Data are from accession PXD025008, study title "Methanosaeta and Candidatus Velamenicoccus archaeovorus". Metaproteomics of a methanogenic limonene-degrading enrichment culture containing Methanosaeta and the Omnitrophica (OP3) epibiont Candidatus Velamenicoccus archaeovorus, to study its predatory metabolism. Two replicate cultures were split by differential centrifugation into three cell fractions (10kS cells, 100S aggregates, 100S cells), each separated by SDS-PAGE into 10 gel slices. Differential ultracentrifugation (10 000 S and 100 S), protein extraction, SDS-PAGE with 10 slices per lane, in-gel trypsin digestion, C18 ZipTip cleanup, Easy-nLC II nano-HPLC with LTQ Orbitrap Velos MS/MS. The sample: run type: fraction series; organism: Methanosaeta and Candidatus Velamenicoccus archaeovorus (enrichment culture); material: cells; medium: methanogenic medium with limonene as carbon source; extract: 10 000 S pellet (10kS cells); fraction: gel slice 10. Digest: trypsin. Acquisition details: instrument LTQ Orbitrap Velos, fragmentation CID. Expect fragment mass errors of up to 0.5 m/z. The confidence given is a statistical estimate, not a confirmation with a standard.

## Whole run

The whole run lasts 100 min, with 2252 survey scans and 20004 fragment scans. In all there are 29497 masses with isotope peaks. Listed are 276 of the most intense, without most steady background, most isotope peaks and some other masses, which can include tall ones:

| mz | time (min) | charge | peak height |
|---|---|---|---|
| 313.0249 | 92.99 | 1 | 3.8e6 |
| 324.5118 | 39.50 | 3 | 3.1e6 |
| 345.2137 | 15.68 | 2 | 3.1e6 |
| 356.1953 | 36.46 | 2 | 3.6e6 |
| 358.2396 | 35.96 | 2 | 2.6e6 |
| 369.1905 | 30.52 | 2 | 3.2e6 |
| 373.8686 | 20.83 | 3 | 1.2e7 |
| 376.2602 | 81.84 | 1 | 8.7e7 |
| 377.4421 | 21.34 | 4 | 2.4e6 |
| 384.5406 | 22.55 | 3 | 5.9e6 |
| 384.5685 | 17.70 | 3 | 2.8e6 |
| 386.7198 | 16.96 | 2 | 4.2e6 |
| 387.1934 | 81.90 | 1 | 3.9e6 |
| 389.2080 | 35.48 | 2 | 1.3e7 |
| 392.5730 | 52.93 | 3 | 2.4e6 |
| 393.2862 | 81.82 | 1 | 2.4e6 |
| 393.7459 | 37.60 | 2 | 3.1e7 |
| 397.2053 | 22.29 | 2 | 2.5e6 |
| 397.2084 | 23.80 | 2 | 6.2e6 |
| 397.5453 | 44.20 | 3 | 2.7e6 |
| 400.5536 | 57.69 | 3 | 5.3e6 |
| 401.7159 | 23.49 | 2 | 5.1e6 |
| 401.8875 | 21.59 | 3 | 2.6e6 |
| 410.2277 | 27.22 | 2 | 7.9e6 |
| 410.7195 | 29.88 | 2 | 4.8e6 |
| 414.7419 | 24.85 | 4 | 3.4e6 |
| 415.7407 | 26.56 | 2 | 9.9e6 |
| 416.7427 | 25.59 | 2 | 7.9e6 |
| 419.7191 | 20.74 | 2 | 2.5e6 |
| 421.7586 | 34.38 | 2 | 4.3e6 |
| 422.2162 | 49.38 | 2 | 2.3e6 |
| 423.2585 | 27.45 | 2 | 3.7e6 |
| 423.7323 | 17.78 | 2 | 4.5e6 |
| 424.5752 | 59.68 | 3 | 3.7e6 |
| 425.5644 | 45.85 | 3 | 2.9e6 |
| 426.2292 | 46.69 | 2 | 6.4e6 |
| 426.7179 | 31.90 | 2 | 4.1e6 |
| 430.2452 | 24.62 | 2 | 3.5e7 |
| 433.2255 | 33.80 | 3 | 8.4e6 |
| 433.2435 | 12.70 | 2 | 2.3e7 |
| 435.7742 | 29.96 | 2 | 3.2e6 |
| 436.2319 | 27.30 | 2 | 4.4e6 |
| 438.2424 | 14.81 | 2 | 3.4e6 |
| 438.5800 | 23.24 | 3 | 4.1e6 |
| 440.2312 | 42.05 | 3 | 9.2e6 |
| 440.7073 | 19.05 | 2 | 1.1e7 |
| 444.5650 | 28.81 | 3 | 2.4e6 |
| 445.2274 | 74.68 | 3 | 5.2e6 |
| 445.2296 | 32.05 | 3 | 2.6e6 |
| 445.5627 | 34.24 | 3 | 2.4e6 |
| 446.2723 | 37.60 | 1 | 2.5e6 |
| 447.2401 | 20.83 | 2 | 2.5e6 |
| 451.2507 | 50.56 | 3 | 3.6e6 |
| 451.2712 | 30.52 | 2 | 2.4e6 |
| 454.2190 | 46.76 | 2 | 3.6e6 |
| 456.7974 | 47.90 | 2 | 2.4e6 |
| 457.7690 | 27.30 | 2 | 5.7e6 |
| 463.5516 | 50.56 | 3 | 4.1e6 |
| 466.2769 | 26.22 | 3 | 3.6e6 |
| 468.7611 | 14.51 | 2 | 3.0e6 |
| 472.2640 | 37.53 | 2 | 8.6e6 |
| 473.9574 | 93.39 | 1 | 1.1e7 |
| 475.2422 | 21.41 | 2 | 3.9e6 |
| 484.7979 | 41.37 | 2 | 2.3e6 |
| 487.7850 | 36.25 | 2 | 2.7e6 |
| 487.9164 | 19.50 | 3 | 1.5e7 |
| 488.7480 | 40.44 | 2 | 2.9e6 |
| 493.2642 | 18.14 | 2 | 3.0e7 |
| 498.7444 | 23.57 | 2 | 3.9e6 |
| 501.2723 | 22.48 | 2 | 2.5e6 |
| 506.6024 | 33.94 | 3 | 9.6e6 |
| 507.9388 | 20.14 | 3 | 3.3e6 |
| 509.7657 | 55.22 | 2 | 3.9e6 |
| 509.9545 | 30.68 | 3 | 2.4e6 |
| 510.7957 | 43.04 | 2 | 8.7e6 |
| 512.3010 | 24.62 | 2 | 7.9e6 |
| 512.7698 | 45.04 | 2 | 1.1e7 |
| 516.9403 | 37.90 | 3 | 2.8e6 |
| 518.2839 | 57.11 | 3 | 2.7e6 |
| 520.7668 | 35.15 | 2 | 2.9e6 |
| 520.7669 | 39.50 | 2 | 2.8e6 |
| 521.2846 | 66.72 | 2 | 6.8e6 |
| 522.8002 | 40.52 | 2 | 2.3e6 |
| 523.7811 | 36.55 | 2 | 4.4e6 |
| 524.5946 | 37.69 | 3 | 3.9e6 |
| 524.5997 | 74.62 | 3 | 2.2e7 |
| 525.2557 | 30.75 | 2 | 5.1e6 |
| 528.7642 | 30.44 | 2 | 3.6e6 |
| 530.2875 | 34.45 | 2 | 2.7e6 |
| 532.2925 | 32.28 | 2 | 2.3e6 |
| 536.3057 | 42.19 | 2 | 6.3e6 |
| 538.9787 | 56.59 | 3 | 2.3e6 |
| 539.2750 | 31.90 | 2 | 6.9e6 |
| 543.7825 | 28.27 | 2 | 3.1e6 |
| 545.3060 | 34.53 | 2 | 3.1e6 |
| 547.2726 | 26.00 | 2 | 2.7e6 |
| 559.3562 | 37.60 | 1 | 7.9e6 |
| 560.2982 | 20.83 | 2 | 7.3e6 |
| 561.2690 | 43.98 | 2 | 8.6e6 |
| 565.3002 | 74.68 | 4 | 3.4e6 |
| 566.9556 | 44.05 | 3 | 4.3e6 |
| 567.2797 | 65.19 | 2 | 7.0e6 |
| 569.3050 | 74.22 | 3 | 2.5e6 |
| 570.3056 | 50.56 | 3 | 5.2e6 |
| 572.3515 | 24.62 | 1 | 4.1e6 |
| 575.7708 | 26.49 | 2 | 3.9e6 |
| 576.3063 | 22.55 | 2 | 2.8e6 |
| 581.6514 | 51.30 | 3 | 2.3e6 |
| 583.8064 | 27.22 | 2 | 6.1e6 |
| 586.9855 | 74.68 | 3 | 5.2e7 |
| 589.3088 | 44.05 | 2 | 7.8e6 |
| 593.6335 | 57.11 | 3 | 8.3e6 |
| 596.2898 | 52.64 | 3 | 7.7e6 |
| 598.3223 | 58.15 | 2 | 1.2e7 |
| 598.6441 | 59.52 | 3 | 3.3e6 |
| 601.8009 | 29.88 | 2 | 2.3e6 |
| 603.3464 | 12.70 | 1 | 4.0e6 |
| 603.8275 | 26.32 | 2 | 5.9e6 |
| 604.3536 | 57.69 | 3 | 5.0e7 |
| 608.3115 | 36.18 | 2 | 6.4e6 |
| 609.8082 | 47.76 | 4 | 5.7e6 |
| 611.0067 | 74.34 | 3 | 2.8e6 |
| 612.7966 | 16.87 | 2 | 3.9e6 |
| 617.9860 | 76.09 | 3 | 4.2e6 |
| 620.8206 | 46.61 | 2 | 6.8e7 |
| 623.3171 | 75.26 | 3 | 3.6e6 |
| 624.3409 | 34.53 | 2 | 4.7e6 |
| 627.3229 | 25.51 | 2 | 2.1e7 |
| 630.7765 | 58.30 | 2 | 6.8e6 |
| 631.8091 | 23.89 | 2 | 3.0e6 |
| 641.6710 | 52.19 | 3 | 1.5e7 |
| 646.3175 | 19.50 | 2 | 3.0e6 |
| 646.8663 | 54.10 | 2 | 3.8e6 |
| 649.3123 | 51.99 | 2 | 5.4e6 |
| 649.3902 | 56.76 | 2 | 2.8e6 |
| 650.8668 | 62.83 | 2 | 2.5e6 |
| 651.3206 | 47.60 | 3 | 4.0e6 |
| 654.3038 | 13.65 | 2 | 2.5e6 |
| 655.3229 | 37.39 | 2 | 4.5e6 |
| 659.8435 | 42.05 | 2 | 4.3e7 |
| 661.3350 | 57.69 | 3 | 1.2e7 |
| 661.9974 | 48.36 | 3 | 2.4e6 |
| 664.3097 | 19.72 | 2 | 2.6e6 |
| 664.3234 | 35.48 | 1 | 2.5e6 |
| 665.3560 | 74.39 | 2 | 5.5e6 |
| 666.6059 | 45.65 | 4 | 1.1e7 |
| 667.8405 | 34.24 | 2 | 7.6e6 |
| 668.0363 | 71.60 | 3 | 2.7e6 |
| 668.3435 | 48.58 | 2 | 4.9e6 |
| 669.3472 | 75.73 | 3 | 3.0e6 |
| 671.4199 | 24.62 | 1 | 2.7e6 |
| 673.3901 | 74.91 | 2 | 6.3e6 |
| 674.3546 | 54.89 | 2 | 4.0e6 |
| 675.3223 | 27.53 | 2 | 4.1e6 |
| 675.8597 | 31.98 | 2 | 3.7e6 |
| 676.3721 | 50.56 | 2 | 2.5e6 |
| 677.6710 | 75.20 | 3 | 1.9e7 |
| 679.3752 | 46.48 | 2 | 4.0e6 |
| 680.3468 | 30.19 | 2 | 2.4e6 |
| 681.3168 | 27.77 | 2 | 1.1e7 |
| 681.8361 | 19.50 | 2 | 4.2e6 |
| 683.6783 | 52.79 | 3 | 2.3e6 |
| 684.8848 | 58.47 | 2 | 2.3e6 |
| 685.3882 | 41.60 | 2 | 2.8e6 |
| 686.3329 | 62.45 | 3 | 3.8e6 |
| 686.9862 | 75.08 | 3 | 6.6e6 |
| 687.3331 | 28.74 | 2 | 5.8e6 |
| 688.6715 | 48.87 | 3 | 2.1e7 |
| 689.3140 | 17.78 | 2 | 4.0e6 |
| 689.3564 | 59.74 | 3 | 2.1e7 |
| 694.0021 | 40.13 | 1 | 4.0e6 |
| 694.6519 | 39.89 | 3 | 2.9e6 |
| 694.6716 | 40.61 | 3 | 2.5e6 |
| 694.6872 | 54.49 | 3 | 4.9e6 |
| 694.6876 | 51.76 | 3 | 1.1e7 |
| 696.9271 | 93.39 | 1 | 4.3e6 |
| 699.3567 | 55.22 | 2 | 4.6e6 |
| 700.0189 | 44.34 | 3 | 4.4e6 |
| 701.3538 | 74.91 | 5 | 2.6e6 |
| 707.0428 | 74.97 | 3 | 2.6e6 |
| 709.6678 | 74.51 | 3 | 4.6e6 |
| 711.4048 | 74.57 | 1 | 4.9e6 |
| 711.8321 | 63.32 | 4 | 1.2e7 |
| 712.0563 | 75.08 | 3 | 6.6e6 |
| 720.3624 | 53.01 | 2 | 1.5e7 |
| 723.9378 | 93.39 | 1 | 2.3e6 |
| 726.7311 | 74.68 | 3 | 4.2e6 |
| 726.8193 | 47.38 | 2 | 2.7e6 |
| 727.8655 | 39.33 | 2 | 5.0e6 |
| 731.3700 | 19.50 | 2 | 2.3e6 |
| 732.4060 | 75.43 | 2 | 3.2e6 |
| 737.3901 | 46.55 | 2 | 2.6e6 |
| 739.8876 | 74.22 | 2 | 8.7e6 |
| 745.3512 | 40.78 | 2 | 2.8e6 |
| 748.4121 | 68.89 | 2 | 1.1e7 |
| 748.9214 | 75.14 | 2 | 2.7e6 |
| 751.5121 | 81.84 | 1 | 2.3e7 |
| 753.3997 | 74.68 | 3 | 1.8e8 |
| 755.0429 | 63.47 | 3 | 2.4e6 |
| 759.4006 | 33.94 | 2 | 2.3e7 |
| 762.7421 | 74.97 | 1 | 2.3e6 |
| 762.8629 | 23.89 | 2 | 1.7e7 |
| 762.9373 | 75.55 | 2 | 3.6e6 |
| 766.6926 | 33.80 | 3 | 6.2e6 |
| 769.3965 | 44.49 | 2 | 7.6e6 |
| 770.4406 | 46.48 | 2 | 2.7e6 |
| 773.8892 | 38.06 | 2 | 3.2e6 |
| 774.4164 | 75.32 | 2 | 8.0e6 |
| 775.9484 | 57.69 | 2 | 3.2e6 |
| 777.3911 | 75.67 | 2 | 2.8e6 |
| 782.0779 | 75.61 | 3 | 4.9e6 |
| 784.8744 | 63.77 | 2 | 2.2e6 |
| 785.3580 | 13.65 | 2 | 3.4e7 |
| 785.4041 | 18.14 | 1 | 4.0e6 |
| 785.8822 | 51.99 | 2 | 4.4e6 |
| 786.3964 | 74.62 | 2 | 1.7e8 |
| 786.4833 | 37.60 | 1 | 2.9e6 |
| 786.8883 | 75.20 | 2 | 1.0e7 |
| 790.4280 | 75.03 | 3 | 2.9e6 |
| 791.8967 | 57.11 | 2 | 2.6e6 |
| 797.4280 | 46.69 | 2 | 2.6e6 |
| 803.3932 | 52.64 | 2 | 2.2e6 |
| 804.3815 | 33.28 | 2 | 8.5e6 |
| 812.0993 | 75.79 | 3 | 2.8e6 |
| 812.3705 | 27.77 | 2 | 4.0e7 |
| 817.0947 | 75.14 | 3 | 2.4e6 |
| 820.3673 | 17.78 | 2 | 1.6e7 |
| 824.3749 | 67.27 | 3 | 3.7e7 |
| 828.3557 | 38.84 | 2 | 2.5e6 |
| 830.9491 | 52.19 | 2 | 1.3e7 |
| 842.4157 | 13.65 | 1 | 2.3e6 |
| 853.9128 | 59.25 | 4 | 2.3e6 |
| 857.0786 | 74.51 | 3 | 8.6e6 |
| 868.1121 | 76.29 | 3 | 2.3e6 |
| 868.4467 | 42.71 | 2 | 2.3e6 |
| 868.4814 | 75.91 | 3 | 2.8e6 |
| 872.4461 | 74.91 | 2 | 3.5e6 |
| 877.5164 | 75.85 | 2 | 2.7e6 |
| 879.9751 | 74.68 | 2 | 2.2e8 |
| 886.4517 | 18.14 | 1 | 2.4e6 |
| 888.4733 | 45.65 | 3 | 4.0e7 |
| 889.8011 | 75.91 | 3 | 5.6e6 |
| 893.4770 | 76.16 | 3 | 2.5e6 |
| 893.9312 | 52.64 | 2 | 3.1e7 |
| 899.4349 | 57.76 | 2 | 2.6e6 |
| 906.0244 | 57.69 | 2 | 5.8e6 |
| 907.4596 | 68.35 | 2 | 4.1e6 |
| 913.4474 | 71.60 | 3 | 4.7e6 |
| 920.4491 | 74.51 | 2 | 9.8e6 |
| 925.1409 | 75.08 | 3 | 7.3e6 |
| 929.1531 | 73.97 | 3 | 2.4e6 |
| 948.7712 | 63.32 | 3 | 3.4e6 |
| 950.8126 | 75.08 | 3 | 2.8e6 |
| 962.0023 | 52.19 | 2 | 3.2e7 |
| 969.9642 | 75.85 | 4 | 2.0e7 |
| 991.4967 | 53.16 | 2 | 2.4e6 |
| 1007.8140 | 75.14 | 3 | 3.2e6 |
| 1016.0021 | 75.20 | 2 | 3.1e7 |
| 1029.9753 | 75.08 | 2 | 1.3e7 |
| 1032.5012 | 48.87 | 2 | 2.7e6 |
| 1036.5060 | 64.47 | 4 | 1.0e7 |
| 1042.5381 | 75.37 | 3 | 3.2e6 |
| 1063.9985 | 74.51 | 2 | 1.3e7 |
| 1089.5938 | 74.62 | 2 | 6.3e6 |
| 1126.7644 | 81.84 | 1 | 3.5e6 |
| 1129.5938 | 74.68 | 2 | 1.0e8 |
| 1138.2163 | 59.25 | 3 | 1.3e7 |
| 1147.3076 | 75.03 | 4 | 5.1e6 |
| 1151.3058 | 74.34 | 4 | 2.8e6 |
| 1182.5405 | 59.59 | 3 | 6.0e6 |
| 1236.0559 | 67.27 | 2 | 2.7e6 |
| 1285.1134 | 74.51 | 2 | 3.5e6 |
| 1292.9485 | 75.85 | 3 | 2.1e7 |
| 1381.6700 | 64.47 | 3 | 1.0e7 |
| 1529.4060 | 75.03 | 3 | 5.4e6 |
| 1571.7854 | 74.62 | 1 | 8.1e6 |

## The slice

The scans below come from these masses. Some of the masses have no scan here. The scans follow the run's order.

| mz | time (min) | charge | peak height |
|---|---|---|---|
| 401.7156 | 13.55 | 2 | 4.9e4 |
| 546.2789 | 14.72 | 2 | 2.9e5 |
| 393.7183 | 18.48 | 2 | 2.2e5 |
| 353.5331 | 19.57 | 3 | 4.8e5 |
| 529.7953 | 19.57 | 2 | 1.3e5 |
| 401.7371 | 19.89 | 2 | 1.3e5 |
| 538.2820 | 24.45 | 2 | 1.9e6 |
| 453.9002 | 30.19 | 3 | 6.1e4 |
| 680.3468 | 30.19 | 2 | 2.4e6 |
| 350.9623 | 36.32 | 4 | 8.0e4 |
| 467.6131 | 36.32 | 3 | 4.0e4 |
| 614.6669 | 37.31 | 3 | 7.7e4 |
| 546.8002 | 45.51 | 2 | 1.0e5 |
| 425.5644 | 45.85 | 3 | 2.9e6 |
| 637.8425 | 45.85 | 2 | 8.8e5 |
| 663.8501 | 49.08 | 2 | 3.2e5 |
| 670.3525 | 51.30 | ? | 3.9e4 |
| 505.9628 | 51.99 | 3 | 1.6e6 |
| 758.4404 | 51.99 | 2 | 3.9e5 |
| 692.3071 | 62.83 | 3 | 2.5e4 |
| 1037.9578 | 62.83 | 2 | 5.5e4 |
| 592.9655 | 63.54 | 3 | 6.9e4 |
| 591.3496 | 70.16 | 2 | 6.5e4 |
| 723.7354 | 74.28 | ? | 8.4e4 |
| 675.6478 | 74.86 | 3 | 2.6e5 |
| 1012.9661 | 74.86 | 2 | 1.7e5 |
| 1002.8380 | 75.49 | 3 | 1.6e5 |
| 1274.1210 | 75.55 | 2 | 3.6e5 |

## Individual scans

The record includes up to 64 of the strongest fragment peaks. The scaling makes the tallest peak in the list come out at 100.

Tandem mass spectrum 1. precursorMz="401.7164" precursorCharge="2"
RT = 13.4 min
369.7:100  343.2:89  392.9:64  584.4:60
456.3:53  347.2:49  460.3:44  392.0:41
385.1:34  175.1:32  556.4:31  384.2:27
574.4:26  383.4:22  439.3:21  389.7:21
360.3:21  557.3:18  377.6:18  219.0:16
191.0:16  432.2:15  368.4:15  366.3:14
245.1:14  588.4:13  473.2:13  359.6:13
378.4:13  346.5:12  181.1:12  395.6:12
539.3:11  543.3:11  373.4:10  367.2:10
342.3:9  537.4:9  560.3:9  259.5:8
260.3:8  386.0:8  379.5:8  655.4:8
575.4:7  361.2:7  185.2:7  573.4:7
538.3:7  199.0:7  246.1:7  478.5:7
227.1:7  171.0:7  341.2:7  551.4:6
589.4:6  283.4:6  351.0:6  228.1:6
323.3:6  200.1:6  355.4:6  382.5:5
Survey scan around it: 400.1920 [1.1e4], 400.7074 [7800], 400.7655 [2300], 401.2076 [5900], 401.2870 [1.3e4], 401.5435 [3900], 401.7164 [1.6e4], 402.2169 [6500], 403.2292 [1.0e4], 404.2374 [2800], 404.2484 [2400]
Putative IDs:
#1 M[+15.9949]AQIPAR, probability 99%
Labelled peaks: 343.2 y3, 392.9 prec-H2O 2+, 584.4 y5, 456.3 y4, 347.2 b3, 460.3 b4, 175.1 y1, 439.3 y4-NH3, 219.0 b2, 191.0 a2, 539.3 b5-H2O, 655.4 y6

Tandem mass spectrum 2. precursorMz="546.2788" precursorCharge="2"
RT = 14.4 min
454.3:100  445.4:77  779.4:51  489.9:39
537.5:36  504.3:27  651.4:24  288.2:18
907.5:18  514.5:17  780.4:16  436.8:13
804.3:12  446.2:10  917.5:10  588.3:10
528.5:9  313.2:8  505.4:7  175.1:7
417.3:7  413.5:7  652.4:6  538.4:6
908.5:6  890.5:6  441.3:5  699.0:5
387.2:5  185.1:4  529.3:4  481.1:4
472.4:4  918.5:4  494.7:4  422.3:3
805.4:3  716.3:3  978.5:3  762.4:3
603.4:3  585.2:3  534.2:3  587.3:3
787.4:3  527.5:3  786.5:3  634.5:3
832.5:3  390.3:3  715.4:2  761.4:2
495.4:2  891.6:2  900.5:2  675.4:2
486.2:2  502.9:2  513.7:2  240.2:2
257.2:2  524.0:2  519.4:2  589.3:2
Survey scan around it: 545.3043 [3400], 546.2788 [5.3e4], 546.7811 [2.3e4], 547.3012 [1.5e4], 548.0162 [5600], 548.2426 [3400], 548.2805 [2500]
Putative IDs:
#1 LAQQM[+15.9949]SEIR, probability 99%
Labelled peaks: 454.3 y7 2+, 445.4 y7-H2O 2+, 779.4 y6, 489.9 y8 2+, 537.5 prec-H2O 2+, 504.3 y4, 651.4 y5, 288.2 y2, 907.5 y7, 780.4 y6 M+1, 804.3 b7, 917.5 b8, 588.3 b5, 313.2 b3, 505.4 y4 M+1, 175.1 y1, 417.3 y3, 652.4 y5 M+1, 908.5 y7 M+1, 890.5 y7-NH3, 441.3 b4, 185.1 b2, 918.5 b8 M+1, 805.4 b7 M+1, 978.5 y8, 762.4 y6-NH3, 787.4 b7-NH3, 786.5 b7-H2O, 390.3 y6 2+, 761.4 y6-H2O, 891.6 y7-NH3 M+1, 900.5 b8-NH3, 675.4 b6, 486.2 y4-H2O, 589.3 b5 M+1

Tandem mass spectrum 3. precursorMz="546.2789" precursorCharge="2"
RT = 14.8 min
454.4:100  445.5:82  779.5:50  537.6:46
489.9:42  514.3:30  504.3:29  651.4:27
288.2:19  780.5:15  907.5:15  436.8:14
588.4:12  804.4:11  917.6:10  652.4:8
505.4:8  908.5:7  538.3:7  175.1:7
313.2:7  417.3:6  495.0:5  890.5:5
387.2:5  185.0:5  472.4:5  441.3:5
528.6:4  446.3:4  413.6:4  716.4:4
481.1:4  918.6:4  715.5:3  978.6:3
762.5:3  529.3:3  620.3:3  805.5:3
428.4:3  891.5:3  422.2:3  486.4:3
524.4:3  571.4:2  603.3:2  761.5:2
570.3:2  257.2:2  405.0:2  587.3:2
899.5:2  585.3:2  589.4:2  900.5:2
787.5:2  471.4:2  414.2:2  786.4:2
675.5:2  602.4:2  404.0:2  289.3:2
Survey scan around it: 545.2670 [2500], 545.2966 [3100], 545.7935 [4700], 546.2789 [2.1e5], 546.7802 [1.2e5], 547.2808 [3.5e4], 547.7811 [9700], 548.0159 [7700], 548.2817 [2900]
Same precursor as scan 2 and at about the same time. Recurring here: that scan's y3, y4, y5, y6, y7, y7 2+, y8 and y8 2+.
Putative IDs:
#1 LAQQM[+15.9949]SEIR, probability 99%
Labelled peaks: 454.4 y7 2+, 445.5 y7-H2O 2+, 779.5 y6, 537.6 prec-H2O 2+, 489.9 y8 2+, 504.3 y4, 651.4 y5, 288.2 y2, 780.5 y6 M+1, 907.5 y7, 588.4 b5, 804.4 b7, 917.6 b8, 652.4 y5 M+1, 505.4 y4 M+1, 908.5 y7 M+1, 175.1 y1, 313.2 b3, 417.3 y3, 890.5 y7-NH3, 441.3 b4, 918.6 b8 M+1, 978.6 y8, 805.5 b7 M+1, 891.5 y7-NH3 M+1, 486.4 y4-H2O, 571.4 b5-NH3, 570.3 b5-H2O, 899.5 b8-H2O, 589.4 b5 M+1, 787.5 b7-NH3, 786.4 b7-H2O, 675.5 b6

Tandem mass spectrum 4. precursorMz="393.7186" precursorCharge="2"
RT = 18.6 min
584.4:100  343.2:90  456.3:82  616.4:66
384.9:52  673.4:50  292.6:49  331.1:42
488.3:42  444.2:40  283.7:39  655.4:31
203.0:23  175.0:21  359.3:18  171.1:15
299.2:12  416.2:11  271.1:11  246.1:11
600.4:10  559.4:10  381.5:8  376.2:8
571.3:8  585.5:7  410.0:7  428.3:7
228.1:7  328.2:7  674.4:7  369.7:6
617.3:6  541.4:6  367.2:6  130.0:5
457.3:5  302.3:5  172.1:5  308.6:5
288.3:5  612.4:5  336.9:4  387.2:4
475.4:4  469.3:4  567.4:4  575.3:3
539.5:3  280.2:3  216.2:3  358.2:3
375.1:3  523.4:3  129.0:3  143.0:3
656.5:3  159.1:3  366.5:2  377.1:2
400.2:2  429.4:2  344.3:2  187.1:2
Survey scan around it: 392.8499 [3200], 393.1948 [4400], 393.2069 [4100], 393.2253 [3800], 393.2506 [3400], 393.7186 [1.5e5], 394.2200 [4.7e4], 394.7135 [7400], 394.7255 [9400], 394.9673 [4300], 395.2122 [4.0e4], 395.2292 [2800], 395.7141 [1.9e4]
Against scan 1, the neutral mass is about 16.00 Da lighter. The peaks in common include that scan's y3, y4, y5 and y6. Shifted by that mass: scan 1's b2 to 203.0, b3 to 331.1, b4 to 444.2.
Putative IDs:
#1 MAQIPAR, probability 99%
Labelled peaks: 584.4 y5, 343.2 y3, 456.3 y4, 384.9 prec-H2O 2+, 292.6 y5 2+, 331.1 b3, 444.2 b4, 655.4 y6, 203.0 b2, 175.0 a2 or y1, 416.2 a4, 246.1 y2, 585.5 y5 M+1, 228.1 y2-H2O, 541.4 b5, 457.3 y4 M+1, 612.4 b6, 656.5 y6 M+1

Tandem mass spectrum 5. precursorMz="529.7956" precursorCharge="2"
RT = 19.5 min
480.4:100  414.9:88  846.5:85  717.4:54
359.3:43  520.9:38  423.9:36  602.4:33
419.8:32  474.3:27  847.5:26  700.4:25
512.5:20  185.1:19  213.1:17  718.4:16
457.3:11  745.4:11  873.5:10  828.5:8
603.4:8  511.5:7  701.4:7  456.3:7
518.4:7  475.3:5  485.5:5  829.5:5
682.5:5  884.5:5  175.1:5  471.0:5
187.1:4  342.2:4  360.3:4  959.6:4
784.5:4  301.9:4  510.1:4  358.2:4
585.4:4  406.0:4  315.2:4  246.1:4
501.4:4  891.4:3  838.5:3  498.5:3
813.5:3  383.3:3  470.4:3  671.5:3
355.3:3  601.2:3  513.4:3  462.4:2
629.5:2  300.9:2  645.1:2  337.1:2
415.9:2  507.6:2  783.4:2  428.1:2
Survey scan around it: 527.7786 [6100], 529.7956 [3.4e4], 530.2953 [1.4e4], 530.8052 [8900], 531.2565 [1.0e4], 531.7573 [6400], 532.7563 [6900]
Putative IDs:
#1 VLEDKDIAR, probability 99%
Labelled peaks: 480.4 y8 2+, 414.9 y7-H2O 2+, 846.5 y7, 717.4 y6, 359.3 y3, 520.9 prec-H2O 2+, 423.9 y7 2+, 602.4 y5, 474.3 y4, 847.5 y7 M+1, 700.4 b6, 185.1 a2, 213.1 b2, 718.4 y6 M+1, 457.3 b4, 828.5 y7-H2O, 603.4 y5 M+1, 701.4 b6 M+1, 456.3 y4-H2O, 475.3 y4 M+1, 682.5 b6-H2O, 884.5 b8, 175.1 y1, 360.3 y3 M+1, 959.6 y8, 246.1 y2, 813.5 b7

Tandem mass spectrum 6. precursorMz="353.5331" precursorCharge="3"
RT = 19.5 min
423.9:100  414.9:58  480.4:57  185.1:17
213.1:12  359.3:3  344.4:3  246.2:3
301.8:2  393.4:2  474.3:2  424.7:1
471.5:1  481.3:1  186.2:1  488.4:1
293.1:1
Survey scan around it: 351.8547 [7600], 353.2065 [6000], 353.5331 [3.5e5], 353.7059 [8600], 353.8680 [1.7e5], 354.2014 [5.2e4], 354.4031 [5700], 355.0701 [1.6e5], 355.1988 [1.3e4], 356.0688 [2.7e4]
Same neutral mass as scan 5, at another charge and at about the same time. The peaks in common include that scan's b2, y2, y4, y7 2+ and y8 2+.
Putative IDs:
#1 VLEDKDIAR, probability 99%
Labelled peaks: 423.9 y7 2+, 414.9 y7-H2O 2+, 480.4 y8 2+, 185.1 a2, 213.1 b2, 246.2 y2, 301.8 y5 2+, 474.3 y4

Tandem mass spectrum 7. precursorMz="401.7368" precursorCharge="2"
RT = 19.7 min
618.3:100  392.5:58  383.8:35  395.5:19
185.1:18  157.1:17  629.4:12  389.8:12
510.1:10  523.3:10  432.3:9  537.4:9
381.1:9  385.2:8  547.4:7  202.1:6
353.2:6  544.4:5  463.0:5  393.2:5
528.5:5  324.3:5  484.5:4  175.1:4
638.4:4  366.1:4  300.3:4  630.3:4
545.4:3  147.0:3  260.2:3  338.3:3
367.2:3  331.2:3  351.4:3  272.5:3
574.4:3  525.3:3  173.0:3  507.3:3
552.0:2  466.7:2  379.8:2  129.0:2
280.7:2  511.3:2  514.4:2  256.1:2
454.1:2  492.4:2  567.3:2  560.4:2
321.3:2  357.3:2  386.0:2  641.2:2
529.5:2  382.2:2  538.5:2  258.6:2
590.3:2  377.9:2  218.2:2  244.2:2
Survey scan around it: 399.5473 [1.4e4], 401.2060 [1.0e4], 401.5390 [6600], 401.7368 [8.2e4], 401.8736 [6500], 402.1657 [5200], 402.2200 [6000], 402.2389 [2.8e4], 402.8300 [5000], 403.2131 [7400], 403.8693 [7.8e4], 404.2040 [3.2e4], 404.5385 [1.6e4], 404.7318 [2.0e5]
Putative IDs:
#1 AIAESLAK, probability 95%
Labelled peaks: 618.3 y6, 392.5 prec-H2O 2+, 185.1 b2, 157.1 a2, 385.2 b4, 547.4 y5, 638.4 b7-H2O, 147.0 y1, 331.2 y3, 129.0 y1-H2O, 256.1 b3, 454.1 b5-H2O, 567.3 b6-H2O, 386.0 b4 M+1

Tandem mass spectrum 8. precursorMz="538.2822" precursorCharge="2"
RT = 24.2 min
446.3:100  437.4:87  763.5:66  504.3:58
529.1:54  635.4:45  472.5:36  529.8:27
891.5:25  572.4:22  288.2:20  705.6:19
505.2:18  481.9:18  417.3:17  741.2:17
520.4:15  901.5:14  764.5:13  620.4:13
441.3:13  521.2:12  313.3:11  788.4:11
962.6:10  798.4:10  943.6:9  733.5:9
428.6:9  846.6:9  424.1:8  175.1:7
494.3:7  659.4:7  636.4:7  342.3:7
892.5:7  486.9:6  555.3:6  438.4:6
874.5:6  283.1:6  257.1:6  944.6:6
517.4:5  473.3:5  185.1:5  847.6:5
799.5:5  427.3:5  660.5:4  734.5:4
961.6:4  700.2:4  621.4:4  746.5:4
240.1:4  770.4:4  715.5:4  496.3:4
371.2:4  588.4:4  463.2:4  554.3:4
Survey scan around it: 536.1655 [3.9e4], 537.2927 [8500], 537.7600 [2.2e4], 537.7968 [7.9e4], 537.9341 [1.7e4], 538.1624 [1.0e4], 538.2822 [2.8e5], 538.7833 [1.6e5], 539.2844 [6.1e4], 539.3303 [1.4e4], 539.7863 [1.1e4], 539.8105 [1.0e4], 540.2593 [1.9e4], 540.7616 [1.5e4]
Relative to scan 2, the neutral mass is about 15.99 Da lighter. Recurring here: scan 2's b2, b3, b4, y1, y2, y3 and y4. Moved by the same mass: that scan's b5 to 572.4, b6 to 659.4, b7 to 788.4, b8 to 901.5, y5 to 635.4.
Putative IDs:
#1 LAQQMSEIR, probability 99%
Labelled peaks: 446.3 y7 2+, 437.4 y7-H2O 2+, 763.5 y6, 504.3 y4, 529.1 prec-H2O 2+, 635.4 y5, 891.5 y7, 572.4 b5, 288.2 y2, 505.2 y4 M+1, 481.9 y8 2+, 417.3 y3, 901.5 b8, 764.5 y6 M+1, 441.3 b4, 313.3 b3, 788.4 b7, 962.6 y8, 175.1 y1, 659.4 b6, 636.4 y5 M+1, 892.5 y7 M+1, 555.3 b5-NH3, 874.5 y7-NH3, 185.1 b2, 770.4 b7-H2O, 554.3 b5-H2O

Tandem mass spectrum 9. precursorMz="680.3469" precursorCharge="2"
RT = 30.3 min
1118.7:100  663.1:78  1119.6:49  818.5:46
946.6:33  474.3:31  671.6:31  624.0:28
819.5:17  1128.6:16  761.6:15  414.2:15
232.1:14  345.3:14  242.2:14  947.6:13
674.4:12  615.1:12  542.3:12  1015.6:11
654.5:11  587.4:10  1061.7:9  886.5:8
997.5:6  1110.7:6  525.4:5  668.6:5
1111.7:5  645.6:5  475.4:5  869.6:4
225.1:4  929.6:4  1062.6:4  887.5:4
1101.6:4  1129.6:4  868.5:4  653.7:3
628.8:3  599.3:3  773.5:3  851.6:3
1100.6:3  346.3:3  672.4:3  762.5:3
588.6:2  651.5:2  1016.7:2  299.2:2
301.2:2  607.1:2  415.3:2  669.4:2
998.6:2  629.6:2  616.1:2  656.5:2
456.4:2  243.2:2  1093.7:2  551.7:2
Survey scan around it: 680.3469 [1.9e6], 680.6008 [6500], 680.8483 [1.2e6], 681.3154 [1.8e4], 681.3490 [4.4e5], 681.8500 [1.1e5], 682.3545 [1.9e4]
Putative IDs:
#1 LQGDQGSSIEIGR, probability 99%
Labelled peaks: 1118.7 y11, 1119.6 y11 M+1, 818.5 y8, 946.6 y9, 474.3 y4, 671.6 prec-H2O 2+, 624.0 y12 2+, 819.5 y8 M+1, 1128.6 b11, 761.6 y7, 414.2 b4, 232.1 y2, 345.3 y3, 242.2 b2, 947.6 y9 M+1, 674.4 y6, 615.1 y12-H2O 2+, 542.3 b5, 1015.6 b10, 587.4 y5, 1061.7 y10, 886.5 b9, 997.5 b10-H2O, 1110.7 b11-H2O, 525.4 b5-NH3, 475.4 y4 M+1, 869.6 b9-NH3, 929.6 y9-NH3, 1062.6 y10 M+1, 887.5 b9 M+1, 1101.6 y11-NH3, 1129.6 b11 M+1, 868.5 b9-H2O, 599.3 b6, 773.5 b8, 1100.6 y11-H2O, 762.5 y7 M+1, 588.6 y5 M+1, 1016.7 b10 M+1, 299.2 b3, 415.3 b4 M+1, 656.5 y6-H2O, 456.4 y4-H2O

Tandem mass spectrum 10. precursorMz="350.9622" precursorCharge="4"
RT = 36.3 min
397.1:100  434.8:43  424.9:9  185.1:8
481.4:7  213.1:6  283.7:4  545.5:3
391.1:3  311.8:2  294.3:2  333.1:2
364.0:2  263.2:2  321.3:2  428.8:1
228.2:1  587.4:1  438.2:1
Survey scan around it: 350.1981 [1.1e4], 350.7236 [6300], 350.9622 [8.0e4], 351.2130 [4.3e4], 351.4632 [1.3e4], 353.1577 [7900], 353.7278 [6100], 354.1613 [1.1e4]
Putative IDs:
#1 VLVKIPEGDKFR, probability 99%
Labelled peaks: 397.1 y10 3+, 434.8 y11 3+, 424.9 y7 2+, 185.1 a2, 481.4 y8 2+, 213.1 b2, 545.5 y9 2+, 311.8 y5 2+, 294.3 b3-H2O, 364.0 y9 3+

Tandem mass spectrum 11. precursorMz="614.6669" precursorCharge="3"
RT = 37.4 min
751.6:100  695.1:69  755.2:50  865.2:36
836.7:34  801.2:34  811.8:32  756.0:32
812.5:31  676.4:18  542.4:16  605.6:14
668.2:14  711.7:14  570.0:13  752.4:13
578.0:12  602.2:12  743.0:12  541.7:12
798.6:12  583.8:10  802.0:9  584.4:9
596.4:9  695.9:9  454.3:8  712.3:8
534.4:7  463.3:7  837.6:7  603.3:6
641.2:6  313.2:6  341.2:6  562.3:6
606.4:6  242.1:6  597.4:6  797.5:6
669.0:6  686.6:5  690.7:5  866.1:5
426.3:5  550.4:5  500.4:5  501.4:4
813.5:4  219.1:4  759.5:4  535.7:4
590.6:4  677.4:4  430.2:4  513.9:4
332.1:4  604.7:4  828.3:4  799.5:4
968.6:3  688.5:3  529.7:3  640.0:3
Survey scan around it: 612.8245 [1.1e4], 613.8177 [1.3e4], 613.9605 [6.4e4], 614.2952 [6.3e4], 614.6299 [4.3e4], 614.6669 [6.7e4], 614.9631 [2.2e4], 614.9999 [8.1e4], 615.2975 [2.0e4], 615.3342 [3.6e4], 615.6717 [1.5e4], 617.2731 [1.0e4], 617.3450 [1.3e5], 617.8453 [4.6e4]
Putative IDs:
#1 LGAVLYAAGHNVNVASSAK, probability 99%
Labelled peaks: 751.6 y15 2+, 695.1 y14 2+, 865.2 y18 2+, 836.7 y17 2+, 801.2 y16 2+, 676.4 y7, 542.4 y11 2+, 578.0 y12 2+, 583.8 b12 2+, 454.3 b5, 463.3 y5, 341.2 b4, 562.3 y6, 242.1 b3, 759.5 b8, 677.4 y7 M+1, 513.9 y10 2+, 688.5 b7

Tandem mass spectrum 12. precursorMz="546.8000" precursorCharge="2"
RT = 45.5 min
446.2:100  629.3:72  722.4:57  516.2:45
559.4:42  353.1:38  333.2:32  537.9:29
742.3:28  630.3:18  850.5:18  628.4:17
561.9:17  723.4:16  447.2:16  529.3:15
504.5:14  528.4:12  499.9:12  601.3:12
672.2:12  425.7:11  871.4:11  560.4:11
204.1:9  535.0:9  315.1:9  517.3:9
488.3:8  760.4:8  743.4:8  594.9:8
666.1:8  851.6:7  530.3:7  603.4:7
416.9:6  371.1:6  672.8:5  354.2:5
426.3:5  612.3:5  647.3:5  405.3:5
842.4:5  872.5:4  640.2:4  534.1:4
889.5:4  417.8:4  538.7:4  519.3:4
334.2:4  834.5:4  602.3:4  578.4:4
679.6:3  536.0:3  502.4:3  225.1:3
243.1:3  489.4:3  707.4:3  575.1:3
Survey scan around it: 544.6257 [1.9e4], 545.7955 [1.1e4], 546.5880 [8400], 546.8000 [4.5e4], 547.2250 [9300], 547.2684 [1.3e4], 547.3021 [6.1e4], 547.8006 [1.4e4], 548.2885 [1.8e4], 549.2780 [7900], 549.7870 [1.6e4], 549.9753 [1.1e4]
Putative IDs:
#1 ELQYILEGK, probability 99%
Labelled peaks: 446.2 y4, 629.3 b5-H2O, 722.4 y6, 516.2 b4-H2O, 559.4 y5, 353.1 b3-H2O, 333.2 y3, 537.9 prec-H2O 2+, 742.3 b6-H2O, 850.5 y7, 723.4 y6 M+1, 447.2 y4 M+1, 425.7 y7 2+, 871.4 b7-H2O, 560.4 y5 M+1, 204.1 y2, 315.1 y3-H2O, 517.3 b4-H2O M+1, 760.4 b6, 851.6 y7 M+1, 371.1 b3, 647.3 b5, 889.5 b7, 225.1 b2-H2O, 243.1 b2

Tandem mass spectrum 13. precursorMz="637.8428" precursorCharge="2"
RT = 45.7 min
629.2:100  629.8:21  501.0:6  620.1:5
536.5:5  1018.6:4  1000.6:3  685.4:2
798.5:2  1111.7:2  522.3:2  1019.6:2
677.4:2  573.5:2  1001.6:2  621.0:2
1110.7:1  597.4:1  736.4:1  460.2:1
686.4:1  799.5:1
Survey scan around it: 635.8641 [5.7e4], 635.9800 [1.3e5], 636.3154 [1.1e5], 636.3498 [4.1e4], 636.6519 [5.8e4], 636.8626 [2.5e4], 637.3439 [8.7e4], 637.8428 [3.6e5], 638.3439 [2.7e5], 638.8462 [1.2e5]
Putative IDs:
#1 QKGYLYFIDK, probability 99%
Labelled peaks: 629.2 prec-H2O 2+, 501.0 y8-H2O 2+, 1018.6 y8, 1000.6 y8-H2O, 685.4 y5, 798.5 y6, 1111.7 b9-NH3, 522.3 y4, 1019.6 y8 M+1, 686.4 y5 M+1, 799.5 y6 M+1

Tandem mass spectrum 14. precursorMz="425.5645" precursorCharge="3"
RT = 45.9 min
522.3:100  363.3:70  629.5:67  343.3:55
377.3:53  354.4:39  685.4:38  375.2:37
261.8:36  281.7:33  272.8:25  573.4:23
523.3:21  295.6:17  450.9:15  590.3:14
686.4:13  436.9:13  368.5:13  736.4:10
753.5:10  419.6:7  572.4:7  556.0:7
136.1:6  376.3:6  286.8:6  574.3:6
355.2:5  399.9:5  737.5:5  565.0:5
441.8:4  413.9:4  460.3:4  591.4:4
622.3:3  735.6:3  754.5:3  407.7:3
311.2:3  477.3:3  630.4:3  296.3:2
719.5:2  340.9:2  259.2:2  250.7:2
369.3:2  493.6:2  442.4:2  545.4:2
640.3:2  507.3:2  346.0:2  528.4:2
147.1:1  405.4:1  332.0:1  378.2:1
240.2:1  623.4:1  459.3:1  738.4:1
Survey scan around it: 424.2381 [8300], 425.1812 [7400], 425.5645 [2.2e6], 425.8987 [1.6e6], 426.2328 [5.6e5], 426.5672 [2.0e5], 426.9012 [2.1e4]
Putative IDs:
#1 QKGYLYFIDK, probability 99%
Labelled peaks: 522.3 y4, 343.3 y5 2+, 377.3 b6 2+, 685.4 y5, 375.2 y3, 261.8 y4 2+, 523.3 y4 M+1, 295.6 b5 2+, 450.9 b7 2+, 590.3 b5, 686.4 y5 M+1, 368.5 b6-H2O 2+, 736.4 b6-NH3, 753.5 b6, 572.4 b5-H2O, 136.1 immonium Y, 376.3 y3 M+1, 399.9 y6 2+, 737.5 b6-NH3 M+1, 460.3 b4-NH3, 591.4 b5 M+1, 754.5 b6 M+1, 477.3 b4

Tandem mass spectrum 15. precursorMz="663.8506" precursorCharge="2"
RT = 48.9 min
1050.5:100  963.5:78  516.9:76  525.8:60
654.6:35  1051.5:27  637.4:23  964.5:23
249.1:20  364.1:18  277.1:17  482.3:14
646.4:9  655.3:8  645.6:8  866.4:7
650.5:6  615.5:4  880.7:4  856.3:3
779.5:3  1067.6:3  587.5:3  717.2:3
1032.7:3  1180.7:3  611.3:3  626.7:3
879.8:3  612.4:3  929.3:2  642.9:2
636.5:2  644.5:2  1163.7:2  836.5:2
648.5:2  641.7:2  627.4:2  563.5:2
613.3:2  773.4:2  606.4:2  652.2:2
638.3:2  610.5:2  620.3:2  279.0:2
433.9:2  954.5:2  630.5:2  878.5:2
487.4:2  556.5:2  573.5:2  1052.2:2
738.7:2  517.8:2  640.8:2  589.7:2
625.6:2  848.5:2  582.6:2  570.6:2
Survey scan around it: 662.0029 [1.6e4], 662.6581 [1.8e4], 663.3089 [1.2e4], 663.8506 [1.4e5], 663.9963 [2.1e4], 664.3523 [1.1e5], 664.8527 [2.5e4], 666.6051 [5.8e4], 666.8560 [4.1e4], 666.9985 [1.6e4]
Putative IDs:
#1 YLSPSEYNILK, probability 99%
Labelled peaks: 1050.5 y9, 963.5 y8, 516.9 y9-H2O 2+, 525.8 y9 2+, 654.6 prec-H2O 2+, 1051.5 y9 M+1, 964.5 y8 M+1, 249.1 a2, 364.1 b3, 277.1 b2, 482.3 y8 2+, 866.4 y7, 650.5 y5, 779.5 y6, 1067.6 b9, 1032.7 y9-H2O, 1180.7 b10

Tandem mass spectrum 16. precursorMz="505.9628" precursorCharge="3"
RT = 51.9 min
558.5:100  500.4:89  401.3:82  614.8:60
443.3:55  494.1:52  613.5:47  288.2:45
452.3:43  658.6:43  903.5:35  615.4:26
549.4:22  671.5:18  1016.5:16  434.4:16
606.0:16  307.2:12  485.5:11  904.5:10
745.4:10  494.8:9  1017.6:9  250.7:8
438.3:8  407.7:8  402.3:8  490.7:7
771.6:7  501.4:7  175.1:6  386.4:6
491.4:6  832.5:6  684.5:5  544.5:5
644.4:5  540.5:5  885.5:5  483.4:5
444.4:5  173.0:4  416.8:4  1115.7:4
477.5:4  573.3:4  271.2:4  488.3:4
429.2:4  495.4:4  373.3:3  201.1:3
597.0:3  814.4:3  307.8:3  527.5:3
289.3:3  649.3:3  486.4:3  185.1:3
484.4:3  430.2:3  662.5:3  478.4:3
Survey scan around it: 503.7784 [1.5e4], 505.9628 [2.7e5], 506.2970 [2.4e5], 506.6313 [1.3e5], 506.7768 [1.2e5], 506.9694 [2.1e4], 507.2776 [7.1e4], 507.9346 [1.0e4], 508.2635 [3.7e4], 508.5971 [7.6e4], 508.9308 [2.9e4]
Putative IDs:
#1 SLDKEATSALVLIR, probability 99%
Labelled peaks: 558.5 b11 2+, 500.4 y4, 401.3 y3, 614.8 b12 2+, 443.3 b9-H2O 2+, 613.5 y5, 288.2 y2 or a3, 452.3 b9 2+, 658.6 y12 2+, 903.5 b9, 549.4 b11-H2O 2+, 671.5 b13 2+, 1016.5 b10, 606.0 b12-H2O 2+, 307.2 y5 2+, 904.5 b9 M+1, 745.4 b7, 1017.6 b10 M+1, 250.7 y4 2+, 402.3 y3 M+1, 771.6 y7, 501.4 y4 M+1, 175.1 y1, 386.4 y7 2+, 832.5 b8, 684.5 y6, 644.4 b6, 885.5 b9-H2O, 483.4 y4-NH3, 416.8 b8 2+, 1115.7 b11, 573.3 b5, 271.2 y2-NH3, 373.3 b7 2+, 201.1 b2, 814.4 b8-H2O

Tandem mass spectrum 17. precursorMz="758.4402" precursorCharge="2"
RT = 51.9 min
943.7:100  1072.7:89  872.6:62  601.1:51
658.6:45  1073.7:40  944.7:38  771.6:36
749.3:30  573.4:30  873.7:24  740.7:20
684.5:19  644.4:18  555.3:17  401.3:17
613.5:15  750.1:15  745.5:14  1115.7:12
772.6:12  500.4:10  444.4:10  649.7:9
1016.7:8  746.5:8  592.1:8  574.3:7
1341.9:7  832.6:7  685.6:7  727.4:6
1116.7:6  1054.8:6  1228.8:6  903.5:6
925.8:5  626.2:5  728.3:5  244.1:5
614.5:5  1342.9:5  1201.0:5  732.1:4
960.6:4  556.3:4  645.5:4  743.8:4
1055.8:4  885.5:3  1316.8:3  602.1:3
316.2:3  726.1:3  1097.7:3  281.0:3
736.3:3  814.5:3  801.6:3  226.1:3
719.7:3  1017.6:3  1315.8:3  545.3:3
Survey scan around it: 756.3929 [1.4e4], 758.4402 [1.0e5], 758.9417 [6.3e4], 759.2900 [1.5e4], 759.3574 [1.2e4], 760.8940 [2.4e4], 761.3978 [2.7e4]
Same neutral mass as scan 16, at another charge and at about the same time. Recurring here: scan 16's b10, b11, y3, y4, y5, y6, y7 and y12 2+.
Putative IDs:
#1 SLDKEATSALVLIR, probability 99%
Labelled peaks: 943.7 y9, 1072.7 y10, 872.6 y8, 601.1 y11 2+, 658.6 y12 2+, 1073.7 y10 M+1, 944.7 y9 M+1, 771.6 y7, 749.3 prec-H2O 2+, 573.4 b5, 873.7 y8 M+1, 684.5 y6, 644.4 b6, 555.3 b5-H2O, 401.3 y3, 613.5 y5, 745.5 b7, 1115.7 b11, 772.6 y7 M+1, 500.4 y4, 444.4 b4, 649.7 y12-H2O 2+, 1016.7 b10, 746.5 b7 M+1, 574.3 b5 M+1, 1341.9 b13, 832.6 b8, 685.6 y6 M+1, 727.4 b7-H2O, 1116.7 b11 M+1, 1054.8 y10-H2O, 1228.8 b12, 903.5 b9, 925.8 y9-H2O, 614.5 y5 M+1, 1342.9 b13 M+1, 645.5 b6 M+1, 1055.8 y10-H2O M+1, 885.5 b9-H2O, 316.2 b3, 1097.7 b11-H2O, 814.5 b8-H2O, 1017.6 b10 M+1, 1315.8 y12, 545.3 a5

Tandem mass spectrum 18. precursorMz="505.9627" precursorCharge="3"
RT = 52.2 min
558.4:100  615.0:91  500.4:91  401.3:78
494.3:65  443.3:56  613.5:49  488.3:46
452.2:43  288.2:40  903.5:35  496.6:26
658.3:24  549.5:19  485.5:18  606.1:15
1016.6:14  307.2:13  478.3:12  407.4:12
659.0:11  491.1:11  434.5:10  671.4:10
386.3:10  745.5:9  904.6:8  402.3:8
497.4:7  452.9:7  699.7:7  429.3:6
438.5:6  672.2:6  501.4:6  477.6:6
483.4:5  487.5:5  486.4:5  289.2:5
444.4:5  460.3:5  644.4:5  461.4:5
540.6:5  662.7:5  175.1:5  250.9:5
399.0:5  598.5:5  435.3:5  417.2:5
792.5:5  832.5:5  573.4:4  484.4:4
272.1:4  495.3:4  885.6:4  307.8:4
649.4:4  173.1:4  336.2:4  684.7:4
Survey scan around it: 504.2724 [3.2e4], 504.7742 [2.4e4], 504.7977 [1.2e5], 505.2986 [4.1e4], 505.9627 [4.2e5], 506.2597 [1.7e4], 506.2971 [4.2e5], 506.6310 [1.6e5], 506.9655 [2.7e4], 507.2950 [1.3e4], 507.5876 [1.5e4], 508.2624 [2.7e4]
Same precursor as scan 16 and at about the same time. Shared peaks include scan 16's y1, y3, y4, y5, y5 2+, y6, y7 2+ and y12 2+.
Putative IDs:
#1 SLDKEATSALVLIR, probability 99%
Labelled peaks: 558.4 b11 2+, 615.0 b12 2+, 500.4 y4, 401.3 y3, 443.3 b9-H2O 2+, 613.5 y5, 452.2 b9 2+, 288.2 y2, 903.5 b9, 658.3 y12 2+, 549.5 b11-H2O 2+, 606.1 b12-H2O 2+, 1016.6 b10, 307.2 y5 2+, 671.4 b13 2+, 386.3 y7 2+, 745.5 b7, 904.6 b9 M+1, 402.3 y3 M+1, 501.4 y4 M+1, 483.4 y4-NH3, 644.4 b6, 175.1 y1, 832.5 b8, 573.4 b5, 173.1 a2, 684.7 y6

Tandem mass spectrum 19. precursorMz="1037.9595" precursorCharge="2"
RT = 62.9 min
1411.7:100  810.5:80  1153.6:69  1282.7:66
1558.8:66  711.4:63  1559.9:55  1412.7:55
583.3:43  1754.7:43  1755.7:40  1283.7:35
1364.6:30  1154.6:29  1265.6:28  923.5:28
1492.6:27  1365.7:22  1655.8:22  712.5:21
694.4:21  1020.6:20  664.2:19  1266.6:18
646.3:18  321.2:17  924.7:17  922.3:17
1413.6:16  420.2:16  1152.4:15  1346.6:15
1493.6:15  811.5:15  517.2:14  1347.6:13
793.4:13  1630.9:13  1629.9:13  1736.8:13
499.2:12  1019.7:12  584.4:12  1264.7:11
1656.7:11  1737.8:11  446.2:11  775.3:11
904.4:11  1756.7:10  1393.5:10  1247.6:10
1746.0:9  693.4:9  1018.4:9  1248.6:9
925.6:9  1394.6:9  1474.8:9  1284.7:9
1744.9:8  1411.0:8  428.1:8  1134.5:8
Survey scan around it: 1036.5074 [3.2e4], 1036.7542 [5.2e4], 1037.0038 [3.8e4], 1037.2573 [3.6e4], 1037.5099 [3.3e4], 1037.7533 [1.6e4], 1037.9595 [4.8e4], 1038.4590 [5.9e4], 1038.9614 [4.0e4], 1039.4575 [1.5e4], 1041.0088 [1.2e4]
Putative IDs:
#1 SGADDAFEEDDIVQYVSSK, probability 99%
Labelled peaks: 1411.7 y12, 810.5 y7, 1153.6 y10, 1282.7 y11, 1558.8 y13, 711.4 y6, 1559.9 y13 M+1, 1412.7 y12 M+1, 583.3 y5, 1754.7 b16, 1755.7 b16 M+1, 1283.7 y11 M+1, 1364.6 b13, 1154.6 y10 M+1, 1265.6 y11-NH3 or b12, 923.5 y8, 1492.6 b14, 1365.7 b13 M+1, 1655.8 b15, 712.5 y6 M+1, 694.4 y6-NH3, 1020.6 y9-H2O, 664.2 b7, 646.3 b7-H2O, 321.2 y3, 924.7 y8 M+1, 922.3 b9, 420.2 y4, 1152.4 b11, 1346.6 b13-H2O, 1493.6 b14 M+1, 811.5 y7 M+1, 517.2 b6, 1347.6 b13-H2O M+1, 793.4 b8 or y7-NH3, 1630.9 y14 M+1, 1629.9 y14, 1736.8 b16-H2O, 499.2 b6-H2O, 584.4 y5 M+1, 1264.7 y11-H2O, 1656.7 b15 M+1, 1737.8 b16-H2O M+1, 446.2 b5, 775.3 b8-H2O, 904.4 b9-H2O, 1746.0 y15 M+1, 693.4 y6-H2O, 1744.9 y15, 428.1 b5-H2O, 1134.5 b11-H2O

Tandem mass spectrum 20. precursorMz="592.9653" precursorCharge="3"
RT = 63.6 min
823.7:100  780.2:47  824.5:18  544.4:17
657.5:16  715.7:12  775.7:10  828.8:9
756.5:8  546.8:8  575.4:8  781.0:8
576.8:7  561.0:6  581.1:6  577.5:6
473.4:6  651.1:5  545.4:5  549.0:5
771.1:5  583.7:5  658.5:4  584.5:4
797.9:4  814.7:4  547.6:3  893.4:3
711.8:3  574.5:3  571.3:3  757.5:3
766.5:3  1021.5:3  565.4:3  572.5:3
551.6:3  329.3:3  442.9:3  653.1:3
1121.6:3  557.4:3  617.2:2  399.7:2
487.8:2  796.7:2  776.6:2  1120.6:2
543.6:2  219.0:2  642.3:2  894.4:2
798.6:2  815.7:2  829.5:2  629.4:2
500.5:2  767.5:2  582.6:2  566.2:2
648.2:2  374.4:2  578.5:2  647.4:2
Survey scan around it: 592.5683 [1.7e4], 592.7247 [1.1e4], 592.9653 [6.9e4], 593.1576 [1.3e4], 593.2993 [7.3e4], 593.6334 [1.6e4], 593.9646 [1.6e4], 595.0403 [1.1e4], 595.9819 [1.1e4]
Putative IDs:
#1 MSEEDWDKVLAVNLK, probability 99%
Labelled peaks: 823.7 y14 2+, 780.2 y13 2+, 544.4 y5, 657.5 y6, 715.7 y12 2+, 756.5 y7, 561.0 b9 2+, 473.4 y4, 651.1 y11 2+, 545.4 y5 M+1, 658.5 y6 M+1, 893.4 b7, 757.5 y7 M+1, 1021.5 b8, 329.3 y6 2+, 442.9 y8 2+, 653.1 b11 2+, 1120.6 b9, 894.4 b7 M+1

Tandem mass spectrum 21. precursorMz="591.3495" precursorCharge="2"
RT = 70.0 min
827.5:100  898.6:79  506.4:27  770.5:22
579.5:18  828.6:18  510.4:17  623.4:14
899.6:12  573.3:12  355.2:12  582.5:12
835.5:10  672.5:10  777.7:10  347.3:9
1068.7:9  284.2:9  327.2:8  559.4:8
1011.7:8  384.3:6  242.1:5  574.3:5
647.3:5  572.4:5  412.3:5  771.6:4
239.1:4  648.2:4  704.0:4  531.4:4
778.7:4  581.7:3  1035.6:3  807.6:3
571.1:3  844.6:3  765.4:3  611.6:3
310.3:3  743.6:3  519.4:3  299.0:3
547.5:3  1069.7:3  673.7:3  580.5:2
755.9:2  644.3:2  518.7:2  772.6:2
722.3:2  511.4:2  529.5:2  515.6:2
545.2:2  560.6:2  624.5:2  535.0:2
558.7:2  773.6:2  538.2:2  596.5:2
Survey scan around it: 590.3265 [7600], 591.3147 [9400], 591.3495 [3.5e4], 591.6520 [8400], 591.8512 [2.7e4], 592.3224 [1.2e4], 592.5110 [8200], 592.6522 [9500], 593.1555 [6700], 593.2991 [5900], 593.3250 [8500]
Putative IDs:
#1 LGIAGFIYSLK, probability 99%
Labelled peaks: 827.5 y7, 898.6 y8, 506.4 y9 2+, 770.5 y6, 828.6 y7 M+1, 510.4 y4, 623.4 y5, 899.6 y8 M+1, 355.2 b4, 582.5 prec-H2O 2+, 835.5 b8, 672.5 b7, 347.3 y3, 1068.7 y10, 284.2 b3, 327.2 a4, 559.4 b6, 1011.7 y9, 384.3 a5, 412.3 b5, 771.6 y6 M+1, 531.4 a6, 1035.6 b10, 807.6 a8, 1069.7 y10 M+1, 673.7 b7 M+1, 511.4 y4 M+1, 624.5 y5 M+1, 535.0 y10 2+

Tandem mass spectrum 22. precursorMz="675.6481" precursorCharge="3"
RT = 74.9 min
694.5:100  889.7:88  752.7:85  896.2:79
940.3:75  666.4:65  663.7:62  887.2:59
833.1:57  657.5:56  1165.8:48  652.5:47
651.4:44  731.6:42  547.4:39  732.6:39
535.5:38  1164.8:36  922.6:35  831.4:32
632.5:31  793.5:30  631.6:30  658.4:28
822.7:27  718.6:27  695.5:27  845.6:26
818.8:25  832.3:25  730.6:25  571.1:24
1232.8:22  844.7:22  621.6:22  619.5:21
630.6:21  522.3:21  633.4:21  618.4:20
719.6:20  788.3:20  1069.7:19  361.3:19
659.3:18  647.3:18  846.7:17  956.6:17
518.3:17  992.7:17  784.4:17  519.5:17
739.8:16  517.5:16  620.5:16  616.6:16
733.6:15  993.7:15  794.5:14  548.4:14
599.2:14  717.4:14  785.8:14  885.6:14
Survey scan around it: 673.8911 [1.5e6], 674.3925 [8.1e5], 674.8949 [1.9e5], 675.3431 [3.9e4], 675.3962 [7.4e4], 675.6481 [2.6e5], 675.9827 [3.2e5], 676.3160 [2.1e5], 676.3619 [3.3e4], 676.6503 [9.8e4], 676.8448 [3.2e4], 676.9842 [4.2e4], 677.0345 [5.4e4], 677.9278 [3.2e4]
Putative IDs:
#1 AYESAFDTAM[+15.9949]EVFWLTK, probability 99%
Labelled peaks: 694.5 y5, 889.7 b15 2+, 752.7 y12 2+, 896.2 y15 2+, 940.3 b16 2+, 666.4 b12 2+, 833.1 b14 2+, 657.5 b12-H2O 2+, 651.4 b6-H2O, 547.4 y4, 535.5 y8 2+, 922.6 y7, 831.4 y14 2+, 793.5 y6, 695.5 y5 M+1, 571.1 y9 2+, 621.6 y10 2+, 522.3 b5, 788.3 y13 2+, 1069.7 y8, 361.3 y3, 956.6 b9, 784.4 b7, 739.8 b13 2+, 794.5 y6 M+1, 548.4 y4 M+1, 885.6 b8

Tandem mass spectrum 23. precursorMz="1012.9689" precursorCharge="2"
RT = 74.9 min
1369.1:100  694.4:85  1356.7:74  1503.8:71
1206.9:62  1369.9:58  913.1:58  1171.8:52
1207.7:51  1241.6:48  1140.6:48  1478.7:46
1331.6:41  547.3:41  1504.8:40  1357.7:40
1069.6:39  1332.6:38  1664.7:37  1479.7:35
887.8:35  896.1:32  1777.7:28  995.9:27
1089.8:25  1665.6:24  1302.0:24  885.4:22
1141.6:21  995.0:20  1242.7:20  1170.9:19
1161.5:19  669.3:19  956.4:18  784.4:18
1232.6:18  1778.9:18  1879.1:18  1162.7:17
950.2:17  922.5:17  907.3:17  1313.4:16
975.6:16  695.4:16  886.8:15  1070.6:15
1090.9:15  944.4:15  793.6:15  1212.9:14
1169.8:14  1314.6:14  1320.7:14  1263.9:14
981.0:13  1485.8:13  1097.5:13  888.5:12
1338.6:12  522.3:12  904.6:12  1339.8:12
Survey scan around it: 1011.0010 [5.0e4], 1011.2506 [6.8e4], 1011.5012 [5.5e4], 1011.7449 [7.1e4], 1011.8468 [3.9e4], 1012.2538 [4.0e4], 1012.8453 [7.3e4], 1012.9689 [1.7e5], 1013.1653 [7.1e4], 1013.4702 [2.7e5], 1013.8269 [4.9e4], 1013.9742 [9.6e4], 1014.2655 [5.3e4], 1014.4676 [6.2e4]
Same neutral mass as scan 22, at another charge and at about the same time. The peaks in common include scan 22's b8, b9, y4, y5, y6, y7, y8 and y15 2+.
Putative IDs:
#1 AYESAFDTAM[+15.9949]EVFWLTK, probability 99%
Labelled peaks: 694.4 y5, 1356.7 y11, 1503.8 y12, 1241.6 y10, 1140.6 y9, 1478.7 b13, 1331.6 b12, 547.3 y4, 1504.8 y12 M+1, 1357.7 y11 M+1, 1069.6 y8, 1332.6 b12 M+1, 1664.7 b14, 1479.7 b13 M+1, 896.1 y15 2+, 1777.7 b15, 1665.6 b14 M+1, 885.4 b8, 1141.6 y9 M+1, 1242.7 y10 M+1, 669.3 b6, 956.4 b9, 784.4 b7, 1232.6 b11, 1778.9 b15 M+1, 922.5 y7, 695.4 y5 M+1, 1070.6 y8 M+1, 793.6 y6, 1485.8 y12-H2O, 1338.6 y11-H2O, 522.3 b5, 904.6 y7-H2O

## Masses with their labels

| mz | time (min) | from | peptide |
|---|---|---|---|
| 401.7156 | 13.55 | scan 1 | M[+15.9949]AQIPAR |
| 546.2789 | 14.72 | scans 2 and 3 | LAQQM[+15.9949]SEIR |
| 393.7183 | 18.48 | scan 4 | MAQIPAR |
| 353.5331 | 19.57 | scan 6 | VLEDKDIAR |
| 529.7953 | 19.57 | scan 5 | VLEDKDIAR |
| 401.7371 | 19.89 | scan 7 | AIAESLAK |
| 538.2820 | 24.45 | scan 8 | LAQQMSEIR |
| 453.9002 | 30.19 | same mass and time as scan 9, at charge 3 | LQGDQGSSIEIGR |
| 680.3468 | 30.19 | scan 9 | LQGDQGSSIEIGR |
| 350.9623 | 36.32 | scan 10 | VLVKIPEGDKFR |
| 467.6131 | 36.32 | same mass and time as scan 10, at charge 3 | VLVKIPEGDKFR |
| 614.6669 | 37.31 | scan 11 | LGAVLYAAGHNVNVASSAK |
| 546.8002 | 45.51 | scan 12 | ELQYILEGK |
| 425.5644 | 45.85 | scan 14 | QKGYLYFIDK |
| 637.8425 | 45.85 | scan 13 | QKGYLYFIDK |
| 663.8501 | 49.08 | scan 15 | YLSPSEYNILK |
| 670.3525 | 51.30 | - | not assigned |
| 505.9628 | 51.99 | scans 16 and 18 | SLDKEATSALVLIR |
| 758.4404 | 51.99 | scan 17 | SLDKEATSALVLIR |
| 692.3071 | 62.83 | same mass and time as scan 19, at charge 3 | SGADDAFEEDDIVQYVSSK |
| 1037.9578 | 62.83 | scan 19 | SGADDAFEEDDIVQYVSSK |
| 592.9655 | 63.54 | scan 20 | MSEEDWDKVLAVNLK |
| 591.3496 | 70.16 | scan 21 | LGIAGFIYSLK |
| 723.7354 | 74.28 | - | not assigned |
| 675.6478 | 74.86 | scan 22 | AYESAFDTAM[+15.9949]EVFWLTK |
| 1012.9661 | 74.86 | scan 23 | AYESAFDTAM[+15.9949]EVFWLTK |
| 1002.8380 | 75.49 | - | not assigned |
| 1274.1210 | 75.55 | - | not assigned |